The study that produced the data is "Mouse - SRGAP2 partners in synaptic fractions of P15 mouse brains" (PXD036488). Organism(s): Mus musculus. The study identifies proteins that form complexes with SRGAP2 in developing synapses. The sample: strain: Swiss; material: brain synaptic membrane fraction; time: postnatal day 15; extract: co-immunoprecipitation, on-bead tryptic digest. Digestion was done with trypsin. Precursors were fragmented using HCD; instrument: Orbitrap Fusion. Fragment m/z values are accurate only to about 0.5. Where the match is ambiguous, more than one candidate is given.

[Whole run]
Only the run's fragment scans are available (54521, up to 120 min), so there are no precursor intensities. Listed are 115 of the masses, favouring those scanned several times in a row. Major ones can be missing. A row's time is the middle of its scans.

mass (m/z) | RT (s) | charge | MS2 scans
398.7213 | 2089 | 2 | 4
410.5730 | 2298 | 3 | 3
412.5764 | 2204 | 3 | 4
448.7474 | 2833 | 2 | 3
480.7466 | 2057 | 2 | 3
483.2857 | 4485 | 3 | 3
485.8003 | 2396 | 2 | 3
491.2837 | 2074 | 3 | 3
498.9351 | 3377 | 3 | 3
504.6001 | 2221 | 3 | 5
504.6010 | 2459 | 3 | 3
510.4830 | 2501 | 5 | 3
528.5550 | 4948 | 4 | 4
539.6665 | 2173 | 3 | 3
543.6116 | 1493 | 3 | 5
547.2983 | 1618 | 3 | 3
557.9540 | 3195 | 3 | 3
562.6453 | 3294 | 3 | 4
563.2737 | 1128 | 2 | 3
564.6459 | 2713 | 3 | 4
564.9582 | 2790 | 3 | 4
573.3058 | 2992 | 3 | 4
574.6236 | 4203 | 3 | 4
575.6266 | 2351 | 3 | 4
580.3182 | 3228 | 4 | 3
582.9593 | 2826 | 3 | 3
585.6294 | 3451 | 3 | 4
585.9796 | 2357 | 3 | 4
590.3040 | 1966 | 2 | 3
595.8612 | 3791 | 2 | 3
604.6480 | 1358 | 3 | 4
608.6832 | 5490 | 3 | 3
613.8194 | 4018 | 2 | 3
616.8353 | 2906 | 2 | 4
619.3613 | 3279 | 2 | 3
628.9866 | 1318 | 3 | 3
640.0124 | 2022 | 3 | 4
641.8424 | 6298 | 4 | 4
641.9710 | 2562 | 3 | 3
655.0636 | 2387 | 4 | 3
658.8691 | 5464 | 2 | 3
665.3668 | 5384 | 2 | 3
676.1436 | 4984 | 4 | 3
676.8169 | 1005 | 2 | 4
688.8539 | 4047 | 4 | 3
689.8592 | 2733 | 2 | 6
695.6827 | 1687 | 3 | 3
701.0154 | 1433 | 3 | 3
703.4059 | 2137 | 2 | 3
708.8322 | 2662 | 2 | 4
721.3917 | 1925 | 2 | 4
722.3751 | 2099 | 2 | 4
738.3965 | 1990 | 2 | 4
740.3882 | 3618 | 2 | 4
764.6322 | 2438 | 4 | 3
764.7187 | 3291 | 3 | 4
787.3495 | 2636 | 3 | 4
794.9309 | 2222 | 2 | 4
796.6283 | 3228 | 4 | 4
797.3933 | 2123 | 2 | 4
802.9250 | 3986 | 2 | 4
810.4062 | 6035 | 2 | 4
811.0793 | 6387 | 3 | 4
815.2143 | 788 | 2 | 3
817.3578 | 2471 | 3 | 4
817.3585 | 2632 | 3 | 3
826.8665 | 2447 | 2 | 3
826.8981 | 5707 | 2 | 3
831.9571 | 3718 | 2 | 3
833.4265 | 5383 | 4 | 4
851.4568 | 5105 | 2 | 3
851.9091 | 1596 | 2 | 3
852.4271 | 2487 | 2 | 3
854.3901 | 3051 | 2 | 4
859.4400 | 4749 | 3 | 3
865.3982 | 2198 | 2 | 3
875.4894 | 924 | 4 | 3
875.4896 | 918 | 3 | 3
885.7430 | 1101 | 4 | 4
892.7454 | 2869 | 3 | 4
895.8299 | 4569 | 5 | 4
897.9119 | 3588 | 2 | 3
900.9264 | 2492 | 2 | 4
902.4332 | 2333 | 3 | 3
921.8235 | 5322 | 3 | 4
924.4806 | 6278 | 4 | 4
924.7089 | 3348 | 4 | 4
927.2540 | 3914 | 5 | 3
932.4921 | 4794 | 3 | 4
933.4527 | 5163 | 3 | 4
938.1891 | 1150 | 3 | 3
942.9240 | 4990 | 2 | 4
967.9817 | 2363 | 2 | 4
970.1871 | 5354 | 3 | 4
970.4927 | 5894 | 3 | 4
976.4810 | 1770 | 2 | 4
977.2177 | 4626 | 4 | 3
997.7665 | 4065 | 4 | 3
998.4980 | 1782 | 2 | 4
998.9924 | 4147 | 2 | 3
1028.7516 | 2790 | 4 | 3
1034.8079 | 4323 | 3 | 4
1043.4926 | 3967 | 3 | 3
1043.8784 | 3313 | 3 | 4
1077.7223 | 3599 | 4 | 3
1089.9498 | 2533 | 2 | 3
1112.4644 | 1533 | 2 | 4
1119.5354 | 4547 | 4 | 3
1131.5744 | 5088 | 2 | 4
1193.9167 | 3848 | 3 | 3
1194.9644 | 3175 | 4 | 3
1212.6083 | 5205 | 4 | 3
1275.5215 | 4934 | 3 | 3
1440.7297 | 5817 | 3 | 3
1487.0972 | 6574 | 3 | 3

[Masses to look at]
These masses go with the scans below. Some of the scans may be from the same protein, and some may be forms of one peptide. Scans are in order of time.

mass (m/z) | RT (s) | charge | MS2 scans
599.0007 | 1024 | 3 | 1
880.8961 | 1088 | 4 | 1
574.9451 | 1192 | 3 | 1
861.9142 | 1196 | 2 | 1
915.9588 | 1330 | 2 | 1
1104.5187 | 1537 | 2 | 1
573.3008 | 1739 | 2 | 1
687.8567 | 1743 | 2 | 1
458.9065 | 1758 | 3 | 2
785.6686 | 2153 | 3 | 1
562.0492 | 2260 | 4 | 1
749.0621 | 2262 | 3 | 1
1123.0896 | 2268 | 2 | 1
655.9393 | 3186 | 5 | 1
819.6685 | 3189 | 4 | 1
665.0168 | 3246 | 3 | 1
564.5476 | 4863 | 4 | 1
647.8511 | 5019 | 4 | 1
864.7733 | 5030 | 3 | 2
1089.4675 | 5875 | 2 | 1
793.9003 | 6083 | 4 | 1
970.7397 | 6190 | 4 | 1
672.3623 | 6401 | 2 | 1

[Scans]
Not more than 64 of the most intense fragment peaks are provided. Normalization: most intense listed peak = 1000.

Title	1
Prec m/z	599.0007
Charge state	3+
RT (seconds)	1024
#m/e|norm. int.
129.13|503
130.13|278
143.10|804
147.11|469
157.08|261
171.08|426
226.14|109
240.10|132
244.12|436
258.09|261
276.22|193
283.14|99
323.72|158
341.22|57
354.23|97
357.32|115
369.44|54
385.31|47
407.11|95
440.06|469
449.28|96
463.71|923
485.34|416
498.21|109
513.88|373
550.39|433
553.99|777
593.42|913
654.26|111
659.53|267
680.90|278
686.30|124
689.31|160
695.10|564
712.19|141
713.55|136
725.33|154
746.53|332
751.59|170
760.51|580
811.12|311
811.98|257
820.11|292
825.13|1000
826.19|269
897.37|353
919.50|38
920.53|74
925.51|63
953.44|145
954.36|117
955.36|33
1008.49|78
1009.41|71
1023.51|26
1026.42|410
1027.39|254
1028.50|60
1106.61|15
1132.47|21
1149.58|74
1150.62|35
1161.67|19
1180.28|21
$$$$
Suggested sequence: RHPVRPIIHPNAMEK, probability 0.99
From: Mitogen-activated protein kinase kinase kinase 13 (Map3k13, Q1HKZ5)
Explained peaks:
ion	m/z
y1	147.11
y3	407.11
y6	689.31
y10	1149.58
y14^2	820.11
b5^2	323.72
b8^2	485.34
b9	1106.61
b9^2	553.99
b11^2	659.53
b11^3	440.06
b12^2	695.10
b12^3	463.71
b13^2	760.51
b14^2	825.13
b14^3	550.39
y2-H2O	258.09
b6-H2O	725.33
a1 or y1-H2O	129.13
b12-H2O^2 or b12-NH3^2	686.30
y13^2 or b13-H2O^2	751.59
y10+i	1150.62

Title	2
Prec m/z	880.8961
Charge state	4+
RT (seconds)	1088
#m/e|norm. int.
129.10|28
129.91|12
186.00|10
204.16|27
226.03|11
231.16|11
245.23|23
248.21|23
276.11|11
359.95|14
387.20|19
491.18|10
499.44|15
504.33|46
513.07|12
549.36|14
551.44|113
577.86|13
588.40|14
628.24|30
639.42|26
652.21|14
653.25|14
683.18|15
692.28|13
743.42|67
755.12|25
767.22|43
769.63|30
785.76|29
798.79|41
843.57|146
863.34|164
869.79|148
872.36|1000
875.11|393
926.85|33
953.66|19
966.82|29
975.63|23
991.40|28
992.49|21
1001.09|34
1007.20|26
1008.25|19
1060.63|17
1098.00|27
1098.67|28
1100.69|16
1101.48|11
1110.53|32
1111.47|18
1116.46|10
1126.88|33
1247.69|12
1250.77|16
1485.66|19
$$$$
Suggested sequence: unassigned

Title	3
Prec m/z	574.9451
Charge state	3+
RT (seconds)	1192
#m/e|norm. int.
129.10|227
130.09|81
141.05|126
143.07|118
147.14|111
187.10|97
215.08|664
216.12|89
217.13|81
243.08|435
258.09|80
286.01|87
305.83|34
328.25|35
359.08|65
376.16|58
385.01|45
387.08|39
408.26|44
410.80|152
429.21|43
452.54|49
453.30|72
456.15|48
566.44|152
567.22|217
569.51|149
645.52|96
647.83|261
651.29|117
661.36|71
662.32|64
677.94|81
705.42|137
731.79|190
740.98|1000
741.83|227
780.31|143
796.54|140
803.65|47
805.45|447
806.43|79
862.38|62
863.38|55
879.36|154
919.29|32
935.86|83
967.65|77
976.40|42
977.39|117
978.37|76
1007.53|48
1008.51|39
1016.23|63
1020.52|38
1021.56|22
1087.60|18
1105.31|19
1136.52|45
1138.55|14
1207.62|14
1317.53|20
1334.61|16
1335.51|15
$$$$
Suggested sequence: LEADGTEKVEGSMTQK, probability 0.99
From: Exocyst complex component 2 (Exoc2, Q9D4H1)
Explained peaks:
ion	m/z
y1	147.14
y3	376.16
y6	651.29
y7	780.31
y8	879.36
y9	1007.53
y10	1136.52
y12^2	647.83
y13^2	705.42
y14^2	740.98
y15^2	805.45
b2	243.08
b4	429.21
y1-H2O	129.10
y2-NH3	258.09
y8-NH3	862.38
y14-H2O^2	731.79
y15-H2O^2	796.54
a2	215.08
y9+i	1008.51

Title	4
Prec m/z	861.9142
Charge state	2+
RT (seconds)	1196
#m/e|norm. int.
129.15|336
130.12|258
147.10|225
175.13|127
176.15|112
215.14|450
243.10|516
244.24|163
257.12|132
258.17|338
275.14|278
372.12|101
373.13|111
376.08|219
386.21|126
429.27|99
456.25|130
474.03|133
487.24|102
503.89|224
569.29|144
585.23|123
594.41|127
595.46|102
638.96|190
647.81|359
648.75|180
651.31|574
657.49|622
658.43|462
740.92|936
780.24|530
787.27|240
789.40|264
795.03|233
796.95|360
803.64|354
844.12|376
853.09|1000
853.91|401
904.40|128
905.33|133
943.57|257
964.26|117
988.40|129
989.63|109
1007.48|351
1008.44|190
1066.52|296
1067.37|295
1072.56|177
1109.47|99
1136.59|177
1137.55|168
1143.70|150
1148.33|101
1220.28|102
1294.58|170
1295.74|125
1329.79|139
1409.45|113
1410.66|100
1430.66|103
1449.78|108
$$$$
The same neutral mass as scan 3, in a different charge state and at about the same time. Shared peaks include that scan's y1, y3, y6, y7, y9, y10, y12^2 and y14^2.
Suggested sequence: LEADGTEKVEGSMTQK, probability 0.99
From: Exocyst complex component 2 (Exoc2, Q9D4H1)
Explained peaks:
ion	m/z
y1	147.10
y2	275.14
y3	376.08
y5	594.41
y6	651.31
y7	780.24
y9	1007.48
y10	1136.59
y12	1294.58
y12^2	647.81
y14^2	740.92
b2	243.10
b4	429.27
b9	943.57
b10	1072.56
y1-H2O	129.15
y2-H2O	257.12
y12-H2O^2	638.96
b14-H2O	1430.66
a2	215.14
p-H2O^2	853.09
y9+i	1008.44
y12+i	1295.74

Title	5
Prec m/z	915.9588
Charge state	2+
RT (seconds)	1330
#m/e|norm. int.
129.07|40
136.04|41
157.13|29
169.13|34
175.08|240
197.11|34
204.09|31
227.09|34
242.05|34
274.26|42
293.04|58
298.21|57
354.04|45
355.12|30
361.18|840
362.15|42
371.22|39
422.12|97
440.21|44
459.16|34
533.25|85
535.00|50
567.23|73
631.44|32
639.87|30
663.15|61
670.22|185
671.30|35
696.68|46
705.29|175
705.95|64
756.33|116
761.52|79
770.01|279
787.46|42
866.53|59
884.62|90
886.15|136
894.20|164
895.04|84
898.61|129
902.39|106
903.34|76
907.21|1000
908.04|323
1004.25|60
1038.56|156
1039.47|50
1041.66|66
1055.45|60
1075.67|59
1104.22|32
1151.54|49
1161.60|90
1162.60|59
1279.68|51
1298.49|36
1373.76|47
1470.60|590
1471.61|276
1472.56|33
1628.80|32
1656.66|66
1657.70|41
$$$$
Suggested sequence: YEELQITAGRHGDSVR, probability 0.99
From: Keratin, type II cytoskeletal 1 (KRT1, P04264, Homo sapiens) (or a close relative), a common contaminant
Explained peaks:
ion	m/z
y1	175.08
y2	274.26
y3	361.18
y5	533.25
y6	670.22
y10	1055.45
y13^2	705.29
y14^2	770.01
b2	293.04
b3	422.12
b5	663.15
b10	1161.60
b11	1298.49
b13	1470.60
b15	1656.66
y1-H2O	157.13
y4-NH3	459.16
y10-NH3	1038.56
y11-NH3	1151.54
y12-NH3	1279.68
a15	1628.80
p-H2O^2	907.21
y3+i	362.15
y6+i	671.30
y10-NH3+i	1039.47
b10+i	1162.60
b13+i	1471.61
b15+i	1657.70

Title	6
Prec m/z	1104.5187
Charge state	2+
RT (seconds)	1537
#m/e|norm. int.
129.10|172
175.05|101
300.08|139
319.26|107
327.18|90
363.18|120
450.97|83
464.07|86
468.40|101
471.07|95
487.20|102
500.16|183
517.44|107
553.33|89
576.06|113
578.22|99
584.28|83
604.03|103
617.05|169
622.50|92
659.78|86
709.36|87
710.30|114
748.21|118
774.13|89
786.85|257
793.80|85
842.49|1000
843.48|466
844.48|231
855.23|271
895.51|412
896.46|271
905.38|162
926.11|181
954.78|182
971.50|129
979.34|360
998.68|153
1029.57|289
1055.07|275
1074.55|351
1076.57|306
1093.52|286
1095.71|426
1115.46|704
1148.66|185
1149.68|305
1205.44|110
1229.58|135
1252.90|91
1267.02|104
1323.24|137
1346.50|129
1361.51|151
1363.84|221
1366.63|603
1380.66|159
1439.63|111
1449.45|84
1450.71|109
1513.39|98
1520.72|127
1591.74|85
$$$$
Suggested sequence: SPDLSSSPAHNPLSGNAQGSER, probability 0.90
From: Mitogen-activated protein kinase kinase kinase 13 (Map3k13, Q1HKZ5)
Explained peaks:
ion	m/z
y1	175.05
y5	576.06
y9	905.38
y11	1115.46
y12	1229.58
y13	1366.63
y17^2	855.23
b3	300.08
b5	500.16
b9	842.49
b10	979.34
b11	1093.52
p-H2O^2	1095.71
b9+i	843.48

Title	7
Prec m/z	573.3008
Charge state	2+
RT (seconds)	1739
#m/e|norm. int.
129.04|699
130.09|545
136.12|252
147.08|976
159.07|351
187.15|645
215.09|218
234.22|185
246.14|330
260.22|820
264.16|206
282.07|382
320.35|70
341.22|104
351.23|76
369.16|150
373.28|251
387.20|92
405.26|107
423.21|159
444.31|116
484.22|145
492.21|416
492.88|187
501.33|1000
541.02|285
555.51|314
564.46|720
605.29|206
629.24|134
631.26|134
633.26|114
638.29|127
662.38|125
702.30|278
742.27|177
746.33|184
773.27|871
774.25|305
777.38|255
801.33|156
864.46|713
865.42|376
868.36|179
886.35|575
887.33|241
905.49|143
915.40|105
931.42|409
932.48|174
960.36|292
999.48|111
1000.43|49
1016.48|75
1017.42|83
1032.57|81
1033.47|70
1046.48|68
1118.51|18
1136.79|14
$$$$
Suggested sequence: GSHSDFAAILK, probability 0.99
From: Mitogen-activated protein kinase kinase kinase 13 (Map3k13, Q1HKZ5)
Explained peaks:
ion	m/z
y1	147.08
y2	260.22
y3	373.28
y4	444.31
y6	662.38
y7	777.38
y8	864.46
y9^2	501.33
b3	282.07
b4	369.16
b5	484.22
b6	631.26
b7	702.30
b8	773.27
b8^2	387.20
b9	886.35
b10	999.48
y1-H2O	129.04
b3-H2O	264.16
b4-H2O	351.23
b9-H2O	868.36
a4	341.22
p-H2O^2	564.46
b8+i	774.25
y8+i	865.42
b9+i	887.33
b10+i	1000.43

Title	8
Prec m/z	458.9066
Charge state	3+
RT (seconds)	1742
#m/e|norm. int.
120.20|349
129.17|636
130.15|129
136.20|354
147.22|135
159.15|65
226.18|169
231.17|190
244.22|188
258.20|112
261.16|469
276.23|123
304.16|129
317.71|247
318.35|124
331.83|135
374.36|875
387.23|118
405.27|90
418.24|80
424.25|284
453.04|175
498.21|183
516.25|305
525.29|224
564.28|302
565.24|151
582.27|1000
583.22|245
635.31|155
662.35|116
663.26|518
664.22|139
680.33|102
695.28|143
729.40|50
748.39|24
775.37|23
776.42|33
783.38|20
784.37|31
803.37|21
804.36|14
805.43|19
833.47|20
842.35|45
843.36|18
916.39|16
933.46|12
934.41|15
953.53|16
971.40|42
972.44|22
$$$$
Suggested sequence: QFKEFLGTYNK, probability 0.99
From: Mitochondrial import inner membrane translocase subunit Tim9 (Timm9, Q9WV98)
Explained peaks:
ion	m/z
y1	147.22
y2	261.16
y3	424.25
y4	525.29
y5	582.27
y6	695.28
y7	842.35
y8	971.40
b2	276.23
b5	680.33
y1-H2O	129.17
y2-NH3	244.22
b3-NH3	387.23
b4-NH3	516.25
b5-H2O	662.35
b5-H2O^2	331.83
b6-H2O	775.37
b6-NH3	776.42
b2-H2O or b4-H2O^2	258.20
p-H2O^3	453.04
F immonium	120.20
Y immonium	136.20
y5+i	583.22
y7+i	843.36
y8+i	972.44

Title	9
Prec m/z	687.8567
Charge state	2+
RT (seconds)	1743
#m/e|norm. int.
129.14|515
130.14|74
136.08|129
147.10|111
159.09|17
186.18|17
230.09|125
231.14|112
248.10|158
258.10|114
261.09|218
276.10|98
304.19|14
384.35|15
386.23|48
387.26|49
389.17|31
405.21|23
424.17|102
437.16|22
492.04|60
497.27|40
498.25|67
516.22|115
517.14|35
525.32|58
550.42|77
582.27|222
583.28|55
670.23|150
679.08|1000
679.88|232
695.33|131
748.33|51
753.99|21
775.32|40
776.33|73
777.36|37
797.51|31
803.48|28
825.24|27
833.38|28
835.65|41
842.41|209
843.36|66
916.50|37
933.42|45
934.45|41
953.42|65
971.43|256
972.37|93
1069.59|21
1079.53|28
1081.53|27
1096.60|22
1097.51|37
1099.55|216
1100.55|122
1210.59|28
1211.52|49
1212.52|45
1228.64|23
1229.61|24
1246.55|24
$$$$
The same neutral mass as scan 8, at another charge and at about the same time. Recurring here: scan 8's y1, y2, y3, y4, y5, y6, y7 and y8.
Suggested sequence: QFKEFLGTYNK, probability 0.99
From: Mitochondrial import inner membrane translocase subunit Tim9 (Timm9, Q9WV98)
Explained peaks:
ion	m/z
y1	147.10
y2	261.09
y3	424.17
y4	525.32
y5	582.27
y6	695.33
y7	842.41
y8	971.43
y9	1099.55
y9^2	550.42
y10	1246.55
b2	276.10
y1-H2O	129.14
y8-H2O	953.42
y9-H2O	1081.53
y10-NH3	1229.61
b2-H2O	258.10
b3-H2O	386.23
b3-NH3	387.26
b4-NH3	516.22
b6-H2O	775.32
b6-NH3	776.33
b7-NH3	833.38
b8-H2O	933.42
b9-H2O	1096.60
b9-NH3	1097.51
b10-H2O	1210.59
b10-NH3	1211.52
a2	248.10
p-H2O^2	679.08
Y immonium	136.08
b4-NH3+i	517.14
y5+i	583.28
b6-NH3+i	777.36
y7+i	843.36
y8+i	972.37
y9+i	1100.55
b10-NH3+i	1212.52

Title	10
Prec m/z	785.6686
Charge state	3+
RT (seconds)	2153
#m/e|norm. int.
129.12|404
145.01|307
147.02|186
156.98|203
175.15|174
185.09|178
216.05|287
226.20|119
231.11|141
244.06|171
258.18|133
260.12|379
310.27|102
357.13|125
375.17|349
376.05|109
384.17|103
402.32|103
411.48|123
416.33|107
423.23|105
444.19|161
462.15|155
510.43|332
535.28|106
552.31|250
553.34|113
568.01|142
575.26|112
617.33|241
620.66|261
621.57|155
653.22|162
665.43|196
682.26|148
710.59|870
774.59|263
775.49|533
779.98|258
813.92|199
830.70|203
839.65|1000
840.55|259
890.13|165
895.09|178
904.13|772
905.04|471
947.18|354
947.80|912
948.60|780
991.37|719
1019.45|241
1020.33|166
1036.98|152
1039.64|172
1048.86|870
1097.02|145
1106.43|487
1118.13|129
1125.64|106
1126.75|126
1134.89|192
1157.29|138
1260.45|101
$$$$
Suggested sequence: SGDDSSEEEGEVDSEVEFPRR, probability 0.99
From: Mitogen-activated protein kinase kinase kinase 13 (Map3k13, Q1HKZ5)
Explained peaks:
ion	m/z
y1	175.15
y4	575.26
y6^2	402.32
y8	1019.45
y8^2	510.43
y9^2	568.01
y10^2	617.33
y11^2	682.26
y12^2	710.59
y14^2	839.65
y15^2	904.13
y16^2	947.80
y17^2	991.37
y18^2	1048.86
y19^2	1106.43
b2	145.01
b3	260.12
b4	375.17
b5	462.15
y15-H2O^2	895.09
y18-H2O^2	1039.64
y20-H2O^2	1125.64
b4-H2O	357.13
b5-H2O	444.19
p-H2O^3	779.98
b4+i	376.05
y8+i	1020.33

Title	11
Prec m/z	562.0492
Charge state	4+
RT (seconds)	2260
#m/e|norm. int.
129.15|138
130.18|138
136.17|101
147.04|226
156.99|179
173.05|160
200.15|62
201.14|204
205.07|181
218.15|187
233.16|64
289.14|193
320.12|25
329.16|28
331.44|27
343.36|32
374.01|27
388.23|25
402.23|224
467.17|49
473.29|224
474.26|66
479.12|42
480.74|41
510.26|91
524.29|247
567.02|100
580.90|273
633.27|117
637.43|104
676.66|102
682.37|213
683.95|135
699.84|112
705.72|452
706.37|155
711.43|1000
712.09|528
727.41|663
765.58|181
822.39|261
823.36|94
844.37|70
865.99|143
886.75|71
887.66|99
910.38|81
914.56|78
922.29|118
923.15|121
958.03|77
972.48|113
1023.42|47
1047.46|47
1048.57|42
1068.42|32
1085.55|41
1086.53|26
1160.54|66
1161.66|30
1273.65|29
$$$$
Suggested sequence: ISVRFQEYHIQQNEALAAK, probability 0.99
From: Mitochondrial import inner membrane translocase subunit Tim9 (Timm9, Q9WV98)
Explained peaks:
ion	m/z
y1	147.04
y2	218.15
y3	289.14
y4	402.23
y5	473.29
y8	844.37
y9	972.48
y10	1085.55
y17^3	682.37
y18^3	711.43
b2	201.14
b8	1023.42
b9	1160.54
b9^2	580.90
b10	1273.65
b10^2	637.43
b12^2	765.58
b15^2	922.29
y1-H2O	129.15
y2-H2O	200.15
a2	173.05
y18-H2O^3 or y18-NH3^3	705.72
b13^2 or y14^2	822.39
Y immonium	136.17
y5+i	474.26
y10+i	1086.53
b9+i	1161.66

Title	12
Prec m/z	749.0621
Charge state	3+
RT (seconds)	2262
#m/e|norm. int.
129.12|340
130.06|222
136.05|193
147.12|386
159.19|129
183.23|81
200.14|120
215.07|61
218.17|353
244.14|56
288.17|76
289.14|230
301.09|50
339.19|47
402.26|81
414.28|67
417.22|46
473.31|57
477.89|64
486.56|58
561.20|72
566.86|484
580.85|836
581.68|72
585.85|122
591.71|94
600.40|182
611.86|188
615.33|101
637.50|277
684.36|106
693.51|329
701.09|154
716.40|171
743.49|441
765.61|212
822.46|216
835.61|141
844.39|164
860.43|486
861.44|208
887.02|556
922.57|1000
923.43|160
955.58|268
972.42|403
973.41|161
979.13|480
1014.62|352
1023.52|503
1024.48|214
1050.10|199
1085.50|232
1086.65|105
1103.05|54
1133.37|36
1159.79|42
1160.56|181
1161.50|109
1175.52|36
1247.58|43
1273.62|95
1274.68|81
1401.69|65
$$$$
The same neutral mass as scan 11, in a different charge state and at about the same time. Recurring here: that scan's y1, y2, y3, y4, y5, y8, y9 and y10.
Suggested sequence: ISVRFQEYHIQQNEALAAK, probability 0.99
From: Mitochondrial import inner membrane translocase subunit Tim9 (Timm9, Q9WV98)
Explained peaks:
ion	m/z
y1	147.12
y2	218.17
y3	289.14
y4	402.26
y5	473.31
y7	716.40
y8	844.39
y9	972.42
y9^2	486.56
y10	1085.50
y11^2	611.86
y12^2	693.51
b7	860.43
b8	1023.52
b9	1160.56
b9^2	580.85
b10	1273.62
b10^2	637.50
b11	1401.69
b12^2	765.61
b14^2	887.02
b15^2	922.57
b15^3	615.33
b16^2	979.13
b17^2	1014.62
b18^2	1050.10
y1-H2O	129.12
y2-H2O	200.14
y9-H2O^2	477.89
y12-H2O^2	684.36
Y immonium	136.05
b7+i	861.44
b8+i	1024.48
y10+i	1086.65
b9+i	1161.50
b10+i	1274.68

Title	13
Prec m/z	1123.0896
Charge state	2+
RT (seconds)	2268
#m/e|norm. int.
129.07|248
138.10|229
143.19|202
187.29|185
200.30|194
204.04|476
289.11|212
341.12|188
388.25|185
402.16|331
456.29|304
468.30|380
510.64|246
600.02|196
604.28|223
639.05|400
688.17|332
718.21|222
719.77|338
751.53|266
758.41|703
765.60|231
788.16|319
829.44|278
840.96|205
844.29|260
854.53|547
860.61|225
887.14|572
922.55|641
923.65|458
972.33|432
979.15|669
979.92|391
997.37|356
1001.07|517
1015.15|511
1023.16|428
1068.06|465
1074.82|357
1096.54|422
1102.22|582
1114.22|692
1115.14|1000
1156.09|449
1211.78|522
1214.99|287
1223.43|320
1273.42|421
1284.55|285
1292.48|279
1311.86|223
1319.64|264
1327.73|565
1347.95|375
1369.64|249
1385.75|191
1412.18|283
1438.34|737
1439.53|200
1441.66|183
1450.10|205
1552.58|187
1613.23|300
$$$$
The same neutral mass as scan 12, in a different charge state and at about the same time. Recurring here: scan 12's b10, b15^2, y3, y4, y8 and y9.
Suggested sequence: ISVRFQEYHIQQNEALAAK, probability 0.99
From: Mitochondrial import inner membrane translocase subunit Tim9 (Timm9, Q9WV98)
Explained peaks:
ion	m/z
y3	289.11
y4	402.16
y8	844.29
y9	972.33
y12	1385.75
b4	456.29
b10	1273.42
b15^2	922.55
y1-H2O	129.07
b8 or y17^2	1023.16
p-H2O^2	1114.22

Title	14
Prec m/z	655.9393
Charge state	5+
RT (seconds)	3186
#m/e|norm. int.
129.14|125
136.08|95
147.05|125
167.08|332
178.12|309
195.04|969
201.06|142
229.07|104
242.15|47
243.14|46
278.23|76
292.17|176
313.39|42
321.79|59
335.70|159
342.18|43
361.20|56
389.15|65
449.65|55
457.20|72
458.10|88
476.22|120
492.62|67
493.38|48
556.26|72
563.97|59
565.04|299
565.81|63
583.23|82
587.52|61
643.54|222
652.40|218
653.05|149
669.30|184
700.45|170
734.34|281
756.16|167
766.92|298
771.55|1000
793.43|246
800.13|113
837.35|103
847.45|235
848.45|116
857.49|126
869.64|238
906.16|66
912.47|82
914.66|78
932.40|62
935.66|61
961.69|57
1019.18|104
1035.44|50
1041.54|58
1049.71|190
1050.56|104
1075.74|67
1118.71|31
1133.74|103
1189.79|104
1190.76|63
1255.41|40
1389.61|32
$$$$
Suggested sequence: GHPGPHSPMLDLDNDVRPSVLGHLSQTASLK, probability 0.99
From: Exocyst complex component 2 (Exoc2, Q9D4H1)
Explained peaks:
ion	m/z
y1	147.05
y7	734.34
y8	847.45
y10	1041.54
y16^3	565.04
y18^2	961.69
y19^2	1019.18
y20^2	1075.74
y22^2	1189.79
y22^3	793.43
y23^2	1255.41
y23^3	837.35
y24^3	869.64
b2	195.04
b6	583.23
b7^2	335.70
b9^2	449.65
y1-H2O	129.14
y2-H2O	242.15
a2	167.08
b3 or b6^2	292.17
p-H2O^5	652.40
y8+i	848.45

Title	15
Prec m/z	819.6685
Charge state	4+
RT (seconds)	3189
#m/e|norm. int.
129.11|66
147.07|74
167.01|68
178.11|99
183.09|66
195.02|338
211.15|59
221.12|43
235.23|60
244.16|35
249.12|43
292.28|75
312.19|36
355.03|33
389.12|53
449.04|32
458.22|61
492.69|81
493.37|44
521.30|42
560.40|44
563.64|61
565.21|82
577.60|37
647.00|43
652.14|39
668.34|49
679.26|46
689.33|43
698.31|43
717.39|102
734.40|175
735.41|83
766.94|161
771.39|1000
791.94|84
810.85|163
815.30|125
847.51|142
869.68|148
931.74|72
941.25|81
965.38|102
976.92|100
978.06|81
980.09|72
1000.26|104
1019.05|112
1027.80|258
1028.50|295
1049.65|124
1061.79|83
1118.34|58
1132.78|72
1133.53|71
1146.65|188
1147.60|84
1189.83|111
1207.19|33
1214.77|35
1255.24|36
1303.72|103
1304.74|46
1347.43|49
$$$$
Same neutral mass as scan 14, in a different charge state and at about the same time. Recurring here: scan 14's b2, y1, y7, y8, y19^2, y22^2, y23^2 and y24^3.
Suggested sequence: GHPGPHSPMLDLDNDVRPSVLGHLSQTASLK, probability 0.99
From: Exocyst complex component 2 (Exoc2, Q9D4H1)
Explained peaks:
ion	m/z
y1	147.07
y7	734.40
y8	847.51
y9^2	492.69
y10^2	521.30
y19^2	1019.05
y22^2	1189.83
y23^2	1255.24
y24^2	1303.72
y24^3	869.68
y25^2	1347.43
y29^3	1027.80
b2	195.02
b11^2	563.64
b20^2	1061.79
b21^2	1118.34
b22^2	1146.65
y1-H2O	129.11
a2	167.01
b6-H2O or y16^3	565.21
y7-NH3 or y20^3	717.39
p-H2O^4	815.30
y7+i	735.41

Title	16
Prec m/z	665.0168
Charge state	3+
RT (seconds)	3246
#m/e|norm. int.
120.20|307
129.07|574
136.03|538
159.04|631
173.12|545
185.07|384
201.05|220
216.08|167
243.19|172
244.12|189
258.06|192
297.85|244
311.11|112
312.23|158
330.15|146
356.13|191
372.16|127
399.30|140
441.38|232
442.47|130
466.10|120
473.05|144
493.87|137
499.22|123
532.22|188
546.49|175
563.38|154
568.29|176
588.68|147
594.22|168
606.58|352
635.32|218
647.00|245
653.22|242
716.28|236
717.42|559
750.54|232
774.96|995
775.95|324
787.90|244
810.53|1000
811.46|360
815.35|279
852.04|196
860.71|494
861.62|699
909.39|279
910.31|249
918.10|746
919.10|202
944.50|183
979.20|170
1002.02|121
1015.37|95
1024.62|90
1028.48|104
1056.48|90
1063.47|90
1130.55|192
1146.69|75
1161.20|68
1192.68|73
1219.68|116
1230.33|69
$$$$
Suggested sequence: ASNTADTLFQEVLGRKDK, probability 0.99
From: Exocyst complex component 2 (Exoc2, Q9D4H1)
Explained peaks:
ion	m/z
y6	716.28
y7	815.35
y8	944.50
y10	1219.68
y12^2	717.42
y13^2	774.96
y14^2	810.53
y15^2	860.71
y16^2	918.10
b2	159.04
y1-H2O	129.07
y3-H2O	372.16
y15-H2O^2	852.04
b4-H2O	356.13
b11-NH3	1161.20
F immonium	120.20

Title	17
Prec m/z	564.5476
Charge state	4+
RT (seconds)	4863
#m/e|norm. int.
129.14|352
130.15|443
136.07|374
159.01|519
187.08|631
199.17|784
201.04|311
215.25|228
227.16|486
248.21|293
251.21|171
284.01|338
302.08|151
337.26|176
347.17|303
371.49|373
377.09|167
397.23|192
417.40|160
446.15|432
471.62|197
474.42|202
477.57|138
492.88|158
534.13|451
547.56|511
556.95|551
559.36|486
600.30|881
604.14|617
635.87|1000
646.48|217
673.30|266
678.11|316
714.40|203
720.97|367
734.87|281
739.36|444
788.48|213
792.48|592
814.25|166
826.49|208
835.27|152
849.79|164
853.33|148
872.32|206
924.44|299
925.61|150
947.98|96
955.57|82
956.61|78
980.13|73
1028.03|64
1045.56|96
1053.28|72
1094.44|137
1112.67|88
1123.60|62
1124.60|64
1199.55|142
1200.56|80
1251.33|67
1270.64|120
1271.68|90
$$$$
Suggested sequence: LLVDWSTGIASGMNYLHLHK, probability 0.99
From: Mitogen-activated protein kinase kinase kinase 13 (Map3k13, Q1HKZ5)
Explained peaks:
ion	m/z
y2	284.01
y3	397.23
y4	534.13
y7	924.44
y9	1112.67
y9^2	556.95
y10	1199.55
y10^2	600.30
y11	1270.64
y11^2	635.87
y13^2	720.97
b2	227.16
b8	872.32
y1-H2O	129.14
y6-H2O	792.48
y9-H2O	1094.44
a2 or y3^2	199.17
b6 or b14-H2O^2	714.40
Y immonium	136.07
W immonium	159.01
y7+i	925.61
y11+i	1271.68

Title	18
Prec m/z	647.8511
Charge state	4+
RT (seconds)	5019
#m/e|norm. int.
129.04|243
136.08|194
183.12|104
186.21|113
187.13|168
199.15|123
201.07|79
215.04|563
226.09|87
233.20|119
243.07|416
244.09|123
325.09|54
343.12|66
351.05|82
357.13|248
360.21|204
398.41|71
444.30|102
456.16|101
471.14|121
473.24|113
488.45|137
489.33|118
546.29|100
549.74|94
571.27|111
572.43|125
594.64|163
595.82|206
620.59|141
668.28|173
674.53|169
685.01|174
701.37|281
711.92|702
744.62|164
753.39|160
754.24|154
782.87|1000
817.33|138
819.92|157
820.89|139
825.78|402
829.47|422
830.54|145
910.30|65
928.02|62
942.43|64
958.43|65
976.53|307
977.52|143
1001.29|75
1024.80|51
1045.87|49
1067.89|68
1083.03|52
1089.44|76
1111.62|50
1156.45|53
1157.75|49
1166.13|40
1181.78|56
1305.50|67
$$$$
Suggested sequence: LENVLNRASNTADTLFQEVLGRK, probability 0.98
From: Exocyst complex component 2 (Exoc2, Q9D4H1)
Explained peaks:
ion	m/z
y3	360.21
y4	473.24
y5	572.43
y6	701.37
y7	829.47
y8	976.53
y10^2	595.82
y19^3	711.92
y21^3	782.87
y22^3	825.78
b2	243.07
b3	357.13
b4	456.16
b10	1111.62
y1-H2O	129.04
y3-NH3	343.12
y8-H2O	958.43
a2	215.04
y7+i	830.54
y8+i	977.52

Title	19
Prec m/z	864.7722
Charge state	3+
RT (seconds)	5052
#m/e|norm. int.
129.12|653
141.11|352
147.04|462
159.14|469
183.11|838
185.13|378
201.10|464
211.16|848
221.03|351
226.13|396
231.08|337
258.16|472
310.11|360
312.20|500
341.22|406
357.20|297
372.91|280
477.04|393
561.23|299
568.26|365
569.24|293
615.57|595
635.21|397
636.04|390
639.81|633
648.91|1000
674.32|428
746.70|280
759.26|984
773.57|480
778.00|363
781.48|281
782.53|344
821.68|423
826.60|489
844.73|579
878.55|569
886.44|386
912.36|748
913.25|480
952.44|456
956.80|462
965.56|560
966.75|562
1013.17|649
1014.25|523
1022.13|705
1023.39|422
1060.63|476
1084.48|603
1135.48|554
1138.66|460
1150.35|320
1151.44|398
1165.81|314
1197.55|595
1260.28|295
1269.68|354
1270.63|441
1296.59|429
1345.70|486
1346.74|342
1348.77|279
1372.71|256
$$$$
Suggested sequence: QTLMHLDIASADVLATPQETYFK, probability 0.90
From: Mitogen-activated protein kinase kinase kinase 13 (Map3k13, Q1HKZ5)
Explained peaks:
ion	m/z
y1	147.04
y7	912.36
y9	1084.48
y10	1197.55
b8	952.44
b9	1023.39
b21^2	1150.35
y1-H2O	129.12
b14-NH3^2	746.70
b15-H2O^2	781.48
y11^2 or b12^2	648.91
y11 or b12	1296.59
y7+i	913.25

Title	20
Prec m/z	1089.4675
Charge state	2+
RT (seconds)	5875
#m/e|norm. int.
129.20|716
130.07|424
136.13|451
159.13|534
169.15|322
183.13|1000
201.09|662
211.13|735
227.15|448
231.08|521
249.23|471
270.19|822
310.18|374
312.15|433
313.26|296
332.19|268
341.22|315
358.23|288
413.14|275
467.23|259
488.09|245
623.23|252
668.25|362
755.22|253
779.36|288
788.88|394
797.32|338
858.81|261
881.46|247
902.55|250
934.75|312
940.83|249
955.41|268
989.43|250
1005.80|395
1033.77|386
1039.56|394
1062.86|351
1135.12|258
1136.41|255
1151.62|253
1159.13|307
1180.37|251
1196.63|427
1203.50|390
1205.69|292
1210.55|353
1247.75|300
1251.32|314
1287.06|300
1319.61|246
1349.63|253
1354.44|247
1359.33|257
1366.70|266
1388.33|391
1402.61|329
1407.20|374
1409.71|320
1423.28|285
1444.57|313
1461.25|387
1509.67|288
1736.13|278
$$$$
Suggested sequence: no peptide assigned

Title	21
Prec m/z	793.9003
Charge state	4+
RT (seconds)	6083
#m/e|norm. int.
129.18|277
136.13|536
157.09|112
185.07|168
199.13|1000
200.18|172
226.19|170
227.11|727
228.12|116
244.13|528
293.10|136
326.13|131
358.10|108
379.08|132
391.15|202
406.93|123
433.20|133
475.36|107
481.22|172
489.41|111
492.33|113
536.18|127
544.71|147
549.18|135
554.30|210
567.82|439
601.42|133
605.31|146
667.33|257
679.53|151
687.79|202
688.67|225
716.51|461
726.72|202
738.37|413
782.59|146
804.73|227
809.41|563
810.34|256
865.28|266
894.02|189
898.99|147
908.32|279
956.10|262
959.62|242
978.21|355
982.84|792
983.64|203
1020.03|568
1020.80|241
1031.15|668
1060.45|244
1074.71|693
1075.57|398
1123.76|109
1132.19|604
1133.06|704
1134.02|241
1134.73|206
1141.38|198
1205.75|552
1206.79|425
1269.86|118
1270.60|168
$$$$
Suggested sequence: SQHQGPDDIYLDDLKALEPEVAALYFPK, probability 0.99
From: Phosphatidate phosphatase LPIN2 (Lpin2, Q99PI5)
Explained peaks:
ion	m/z
y2	244.13
y3	391.15
y4	554.30
y5	667.33
y6	738.37
y7	809.41
y10^2	567.82
y22^2	1269.86
b4	481.22
b8	865.28
b8^2	433.20
b10	1141.38
b16^2	898.99
b18^2	1020.03
b20^2	1133.06
y2-H2O	226.19
y2-NH3	227.11
y4-H2O	536.18
Y immonium	136.13
y7+i	810.34

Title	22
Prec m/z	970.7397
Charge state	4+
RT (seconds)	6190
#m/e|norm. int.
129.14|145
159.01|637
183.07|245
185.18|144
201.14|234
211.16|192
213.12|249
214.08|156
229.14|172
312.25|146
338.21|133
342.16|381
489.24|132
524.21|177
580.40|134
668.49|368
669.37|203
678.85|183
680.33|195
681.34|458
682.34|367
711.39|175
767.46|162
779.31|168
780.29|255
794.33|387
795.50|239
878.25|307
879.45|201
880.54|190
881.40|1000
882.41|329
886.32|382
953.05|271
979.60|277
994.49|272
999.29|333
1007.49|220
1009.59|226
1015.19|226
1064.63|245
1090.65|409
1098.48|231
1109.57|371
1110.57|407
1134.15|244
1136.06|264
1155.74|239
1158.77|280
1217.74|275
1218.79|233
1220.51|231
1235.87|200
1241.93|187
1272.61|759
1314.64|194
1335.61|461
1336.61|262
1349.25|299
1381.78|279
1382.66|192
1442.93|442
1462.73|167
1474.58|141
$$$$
Suggested sequence: LDWGNEQLGLDLVPRKEYAMVDPEDISITELYR at M+2, probability 0.65; LDWGN(+0.98)EQLGLDLVPRKEYAMVDPEDISITELYR at M+1, probability 0.20
From: Dedicator of cytokinesis protein 4 (Dock4, P59764)
Explained peaks, taking the likeliest candidate:
ion	m/z
y2	338.21
y4	580.40
y5	681.34
y6	794.33
y7	881.40
y8	994.49
y9	1109.57
y11	1335.61
y11^2	668.49
b2	229.14
b22^2	1272.61
b25^2	1442.93
y10-H2O	1220.51
b19-H2O^2	1090.65
a2	201.14
a10 or y28^3	1098.48
W immonium	159.01
y6+i	795.50
y7+i	882.41

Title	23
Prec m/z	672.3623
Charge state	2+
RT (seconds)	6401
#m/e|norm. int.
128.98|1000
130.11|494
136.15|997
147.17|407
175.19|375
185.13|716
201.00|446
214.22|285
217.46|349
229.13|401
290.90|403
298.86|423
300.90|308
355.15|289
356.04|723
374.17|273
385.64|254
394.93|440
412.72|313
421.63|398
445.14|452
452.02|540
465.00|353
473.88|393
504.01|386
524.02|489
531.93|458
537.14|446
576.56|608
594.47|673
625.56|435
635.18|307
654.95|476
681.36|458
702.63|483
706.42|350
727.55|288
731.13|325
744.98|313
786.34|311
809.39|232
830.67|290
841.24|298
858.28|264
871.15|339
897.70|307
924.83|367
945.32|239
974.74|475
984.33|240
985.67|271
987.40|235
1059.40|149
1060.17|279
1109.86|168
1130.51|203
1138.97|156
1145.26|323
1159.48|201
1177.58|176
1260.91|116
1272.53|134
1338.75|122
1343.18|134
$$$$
Suggested sequence: no reliable match

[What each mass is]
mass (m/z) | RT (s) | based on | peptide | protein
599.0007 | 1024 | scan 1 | RHPVRPIIHPNAMEK | Map3k13
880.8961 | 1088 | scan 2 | unknown | -
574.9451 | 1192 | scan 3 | LEADGTEKVEGSMTQK | Exoc2
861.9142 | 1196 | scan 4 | LEADGTEKVEGSMTQK | Exoc2
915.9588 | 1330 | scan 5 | YEELQITAGRHGDSVR | KRT1 of Homo sapiens (or a close relative), a contaminant
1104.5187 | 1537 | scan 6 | SPDLSSSPAHNPLSGNAQGSER | Map3k13
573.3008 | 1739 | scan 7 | GSHSDFAAILK | Map3k13
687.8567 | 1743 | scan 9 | QFKEFLGTYNK | Timm9
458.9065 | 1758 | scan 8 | QFKEFLGTYNK | Timm9
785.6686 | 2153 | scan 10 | SGDDSSEEEGEVDSEVEFPRR | Map3k13
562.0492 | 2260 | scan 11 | ISVRFQEYHIQQNEALAAK | Timm9
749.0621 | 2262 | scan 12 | ISVRFQEYHIQQNEALAAK | Timm9
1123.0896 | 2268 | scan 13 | ISVRFQEYHIQQNEALAAK | Timm9
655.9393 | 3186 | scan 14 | GHPGPHSPMLDLDNDVRPSVLGHLSQTASLK | Exoc2
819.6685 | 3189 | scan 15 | GHPGPHSPMLDLDNDVRPSVLGHLSQTASLK | Exoc2
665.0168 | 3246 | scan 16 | ASNTADTLFQEVLGRKDK | Exoc2
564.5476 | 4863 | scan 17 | LLVDWSTGIASGMNYLHLHK | Map3k13
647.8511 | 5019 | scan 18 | LENVLNRASNTADTLFQEVLGRK | Exoc2
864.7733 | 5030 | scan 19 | QTLMHLDIASADVLATPQETYFK | Map3k13
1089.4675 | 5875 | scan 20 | unknown | -
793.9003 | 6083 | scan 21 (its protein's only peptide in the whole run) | SQHQGPDDIYLDDLKALEPEVAALYFPK | Lpin2 (rests on one peptide)
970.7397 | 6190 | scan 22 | LDWGNEQLGLDLVPRKEYAMVDPEDISITELYR at M+2 (uncertain) | Dock4
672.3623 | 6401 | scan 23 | unknown | -

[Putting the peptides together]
- Scans 1, 6, 7, 10, 17 and 19: 6 peptides of Mitogen-activated protein kinase kinase kinase 13 (Map3k13, Q1HKZ5). These scans cover residues 254-273, 401-423, 516-530, 596-606, 752-773 and 805-825 of its 959 residues.
- Scans 3, 4, 14, 15, 16 and 18: 4 peptides of Exocyst complex component 2 (Exoc2, Q9D4H1). These scans cover residues 226-266 and 398-428 of its 924 residues.
- Scans 8, 9, 11, 12 and 13: 2 peptides of Mitochondrial import inner membrane translocase subunit Tim9 (Timm9, Q9WV98). These scans cover residues 13-23 and 63-81 of its 89 residues.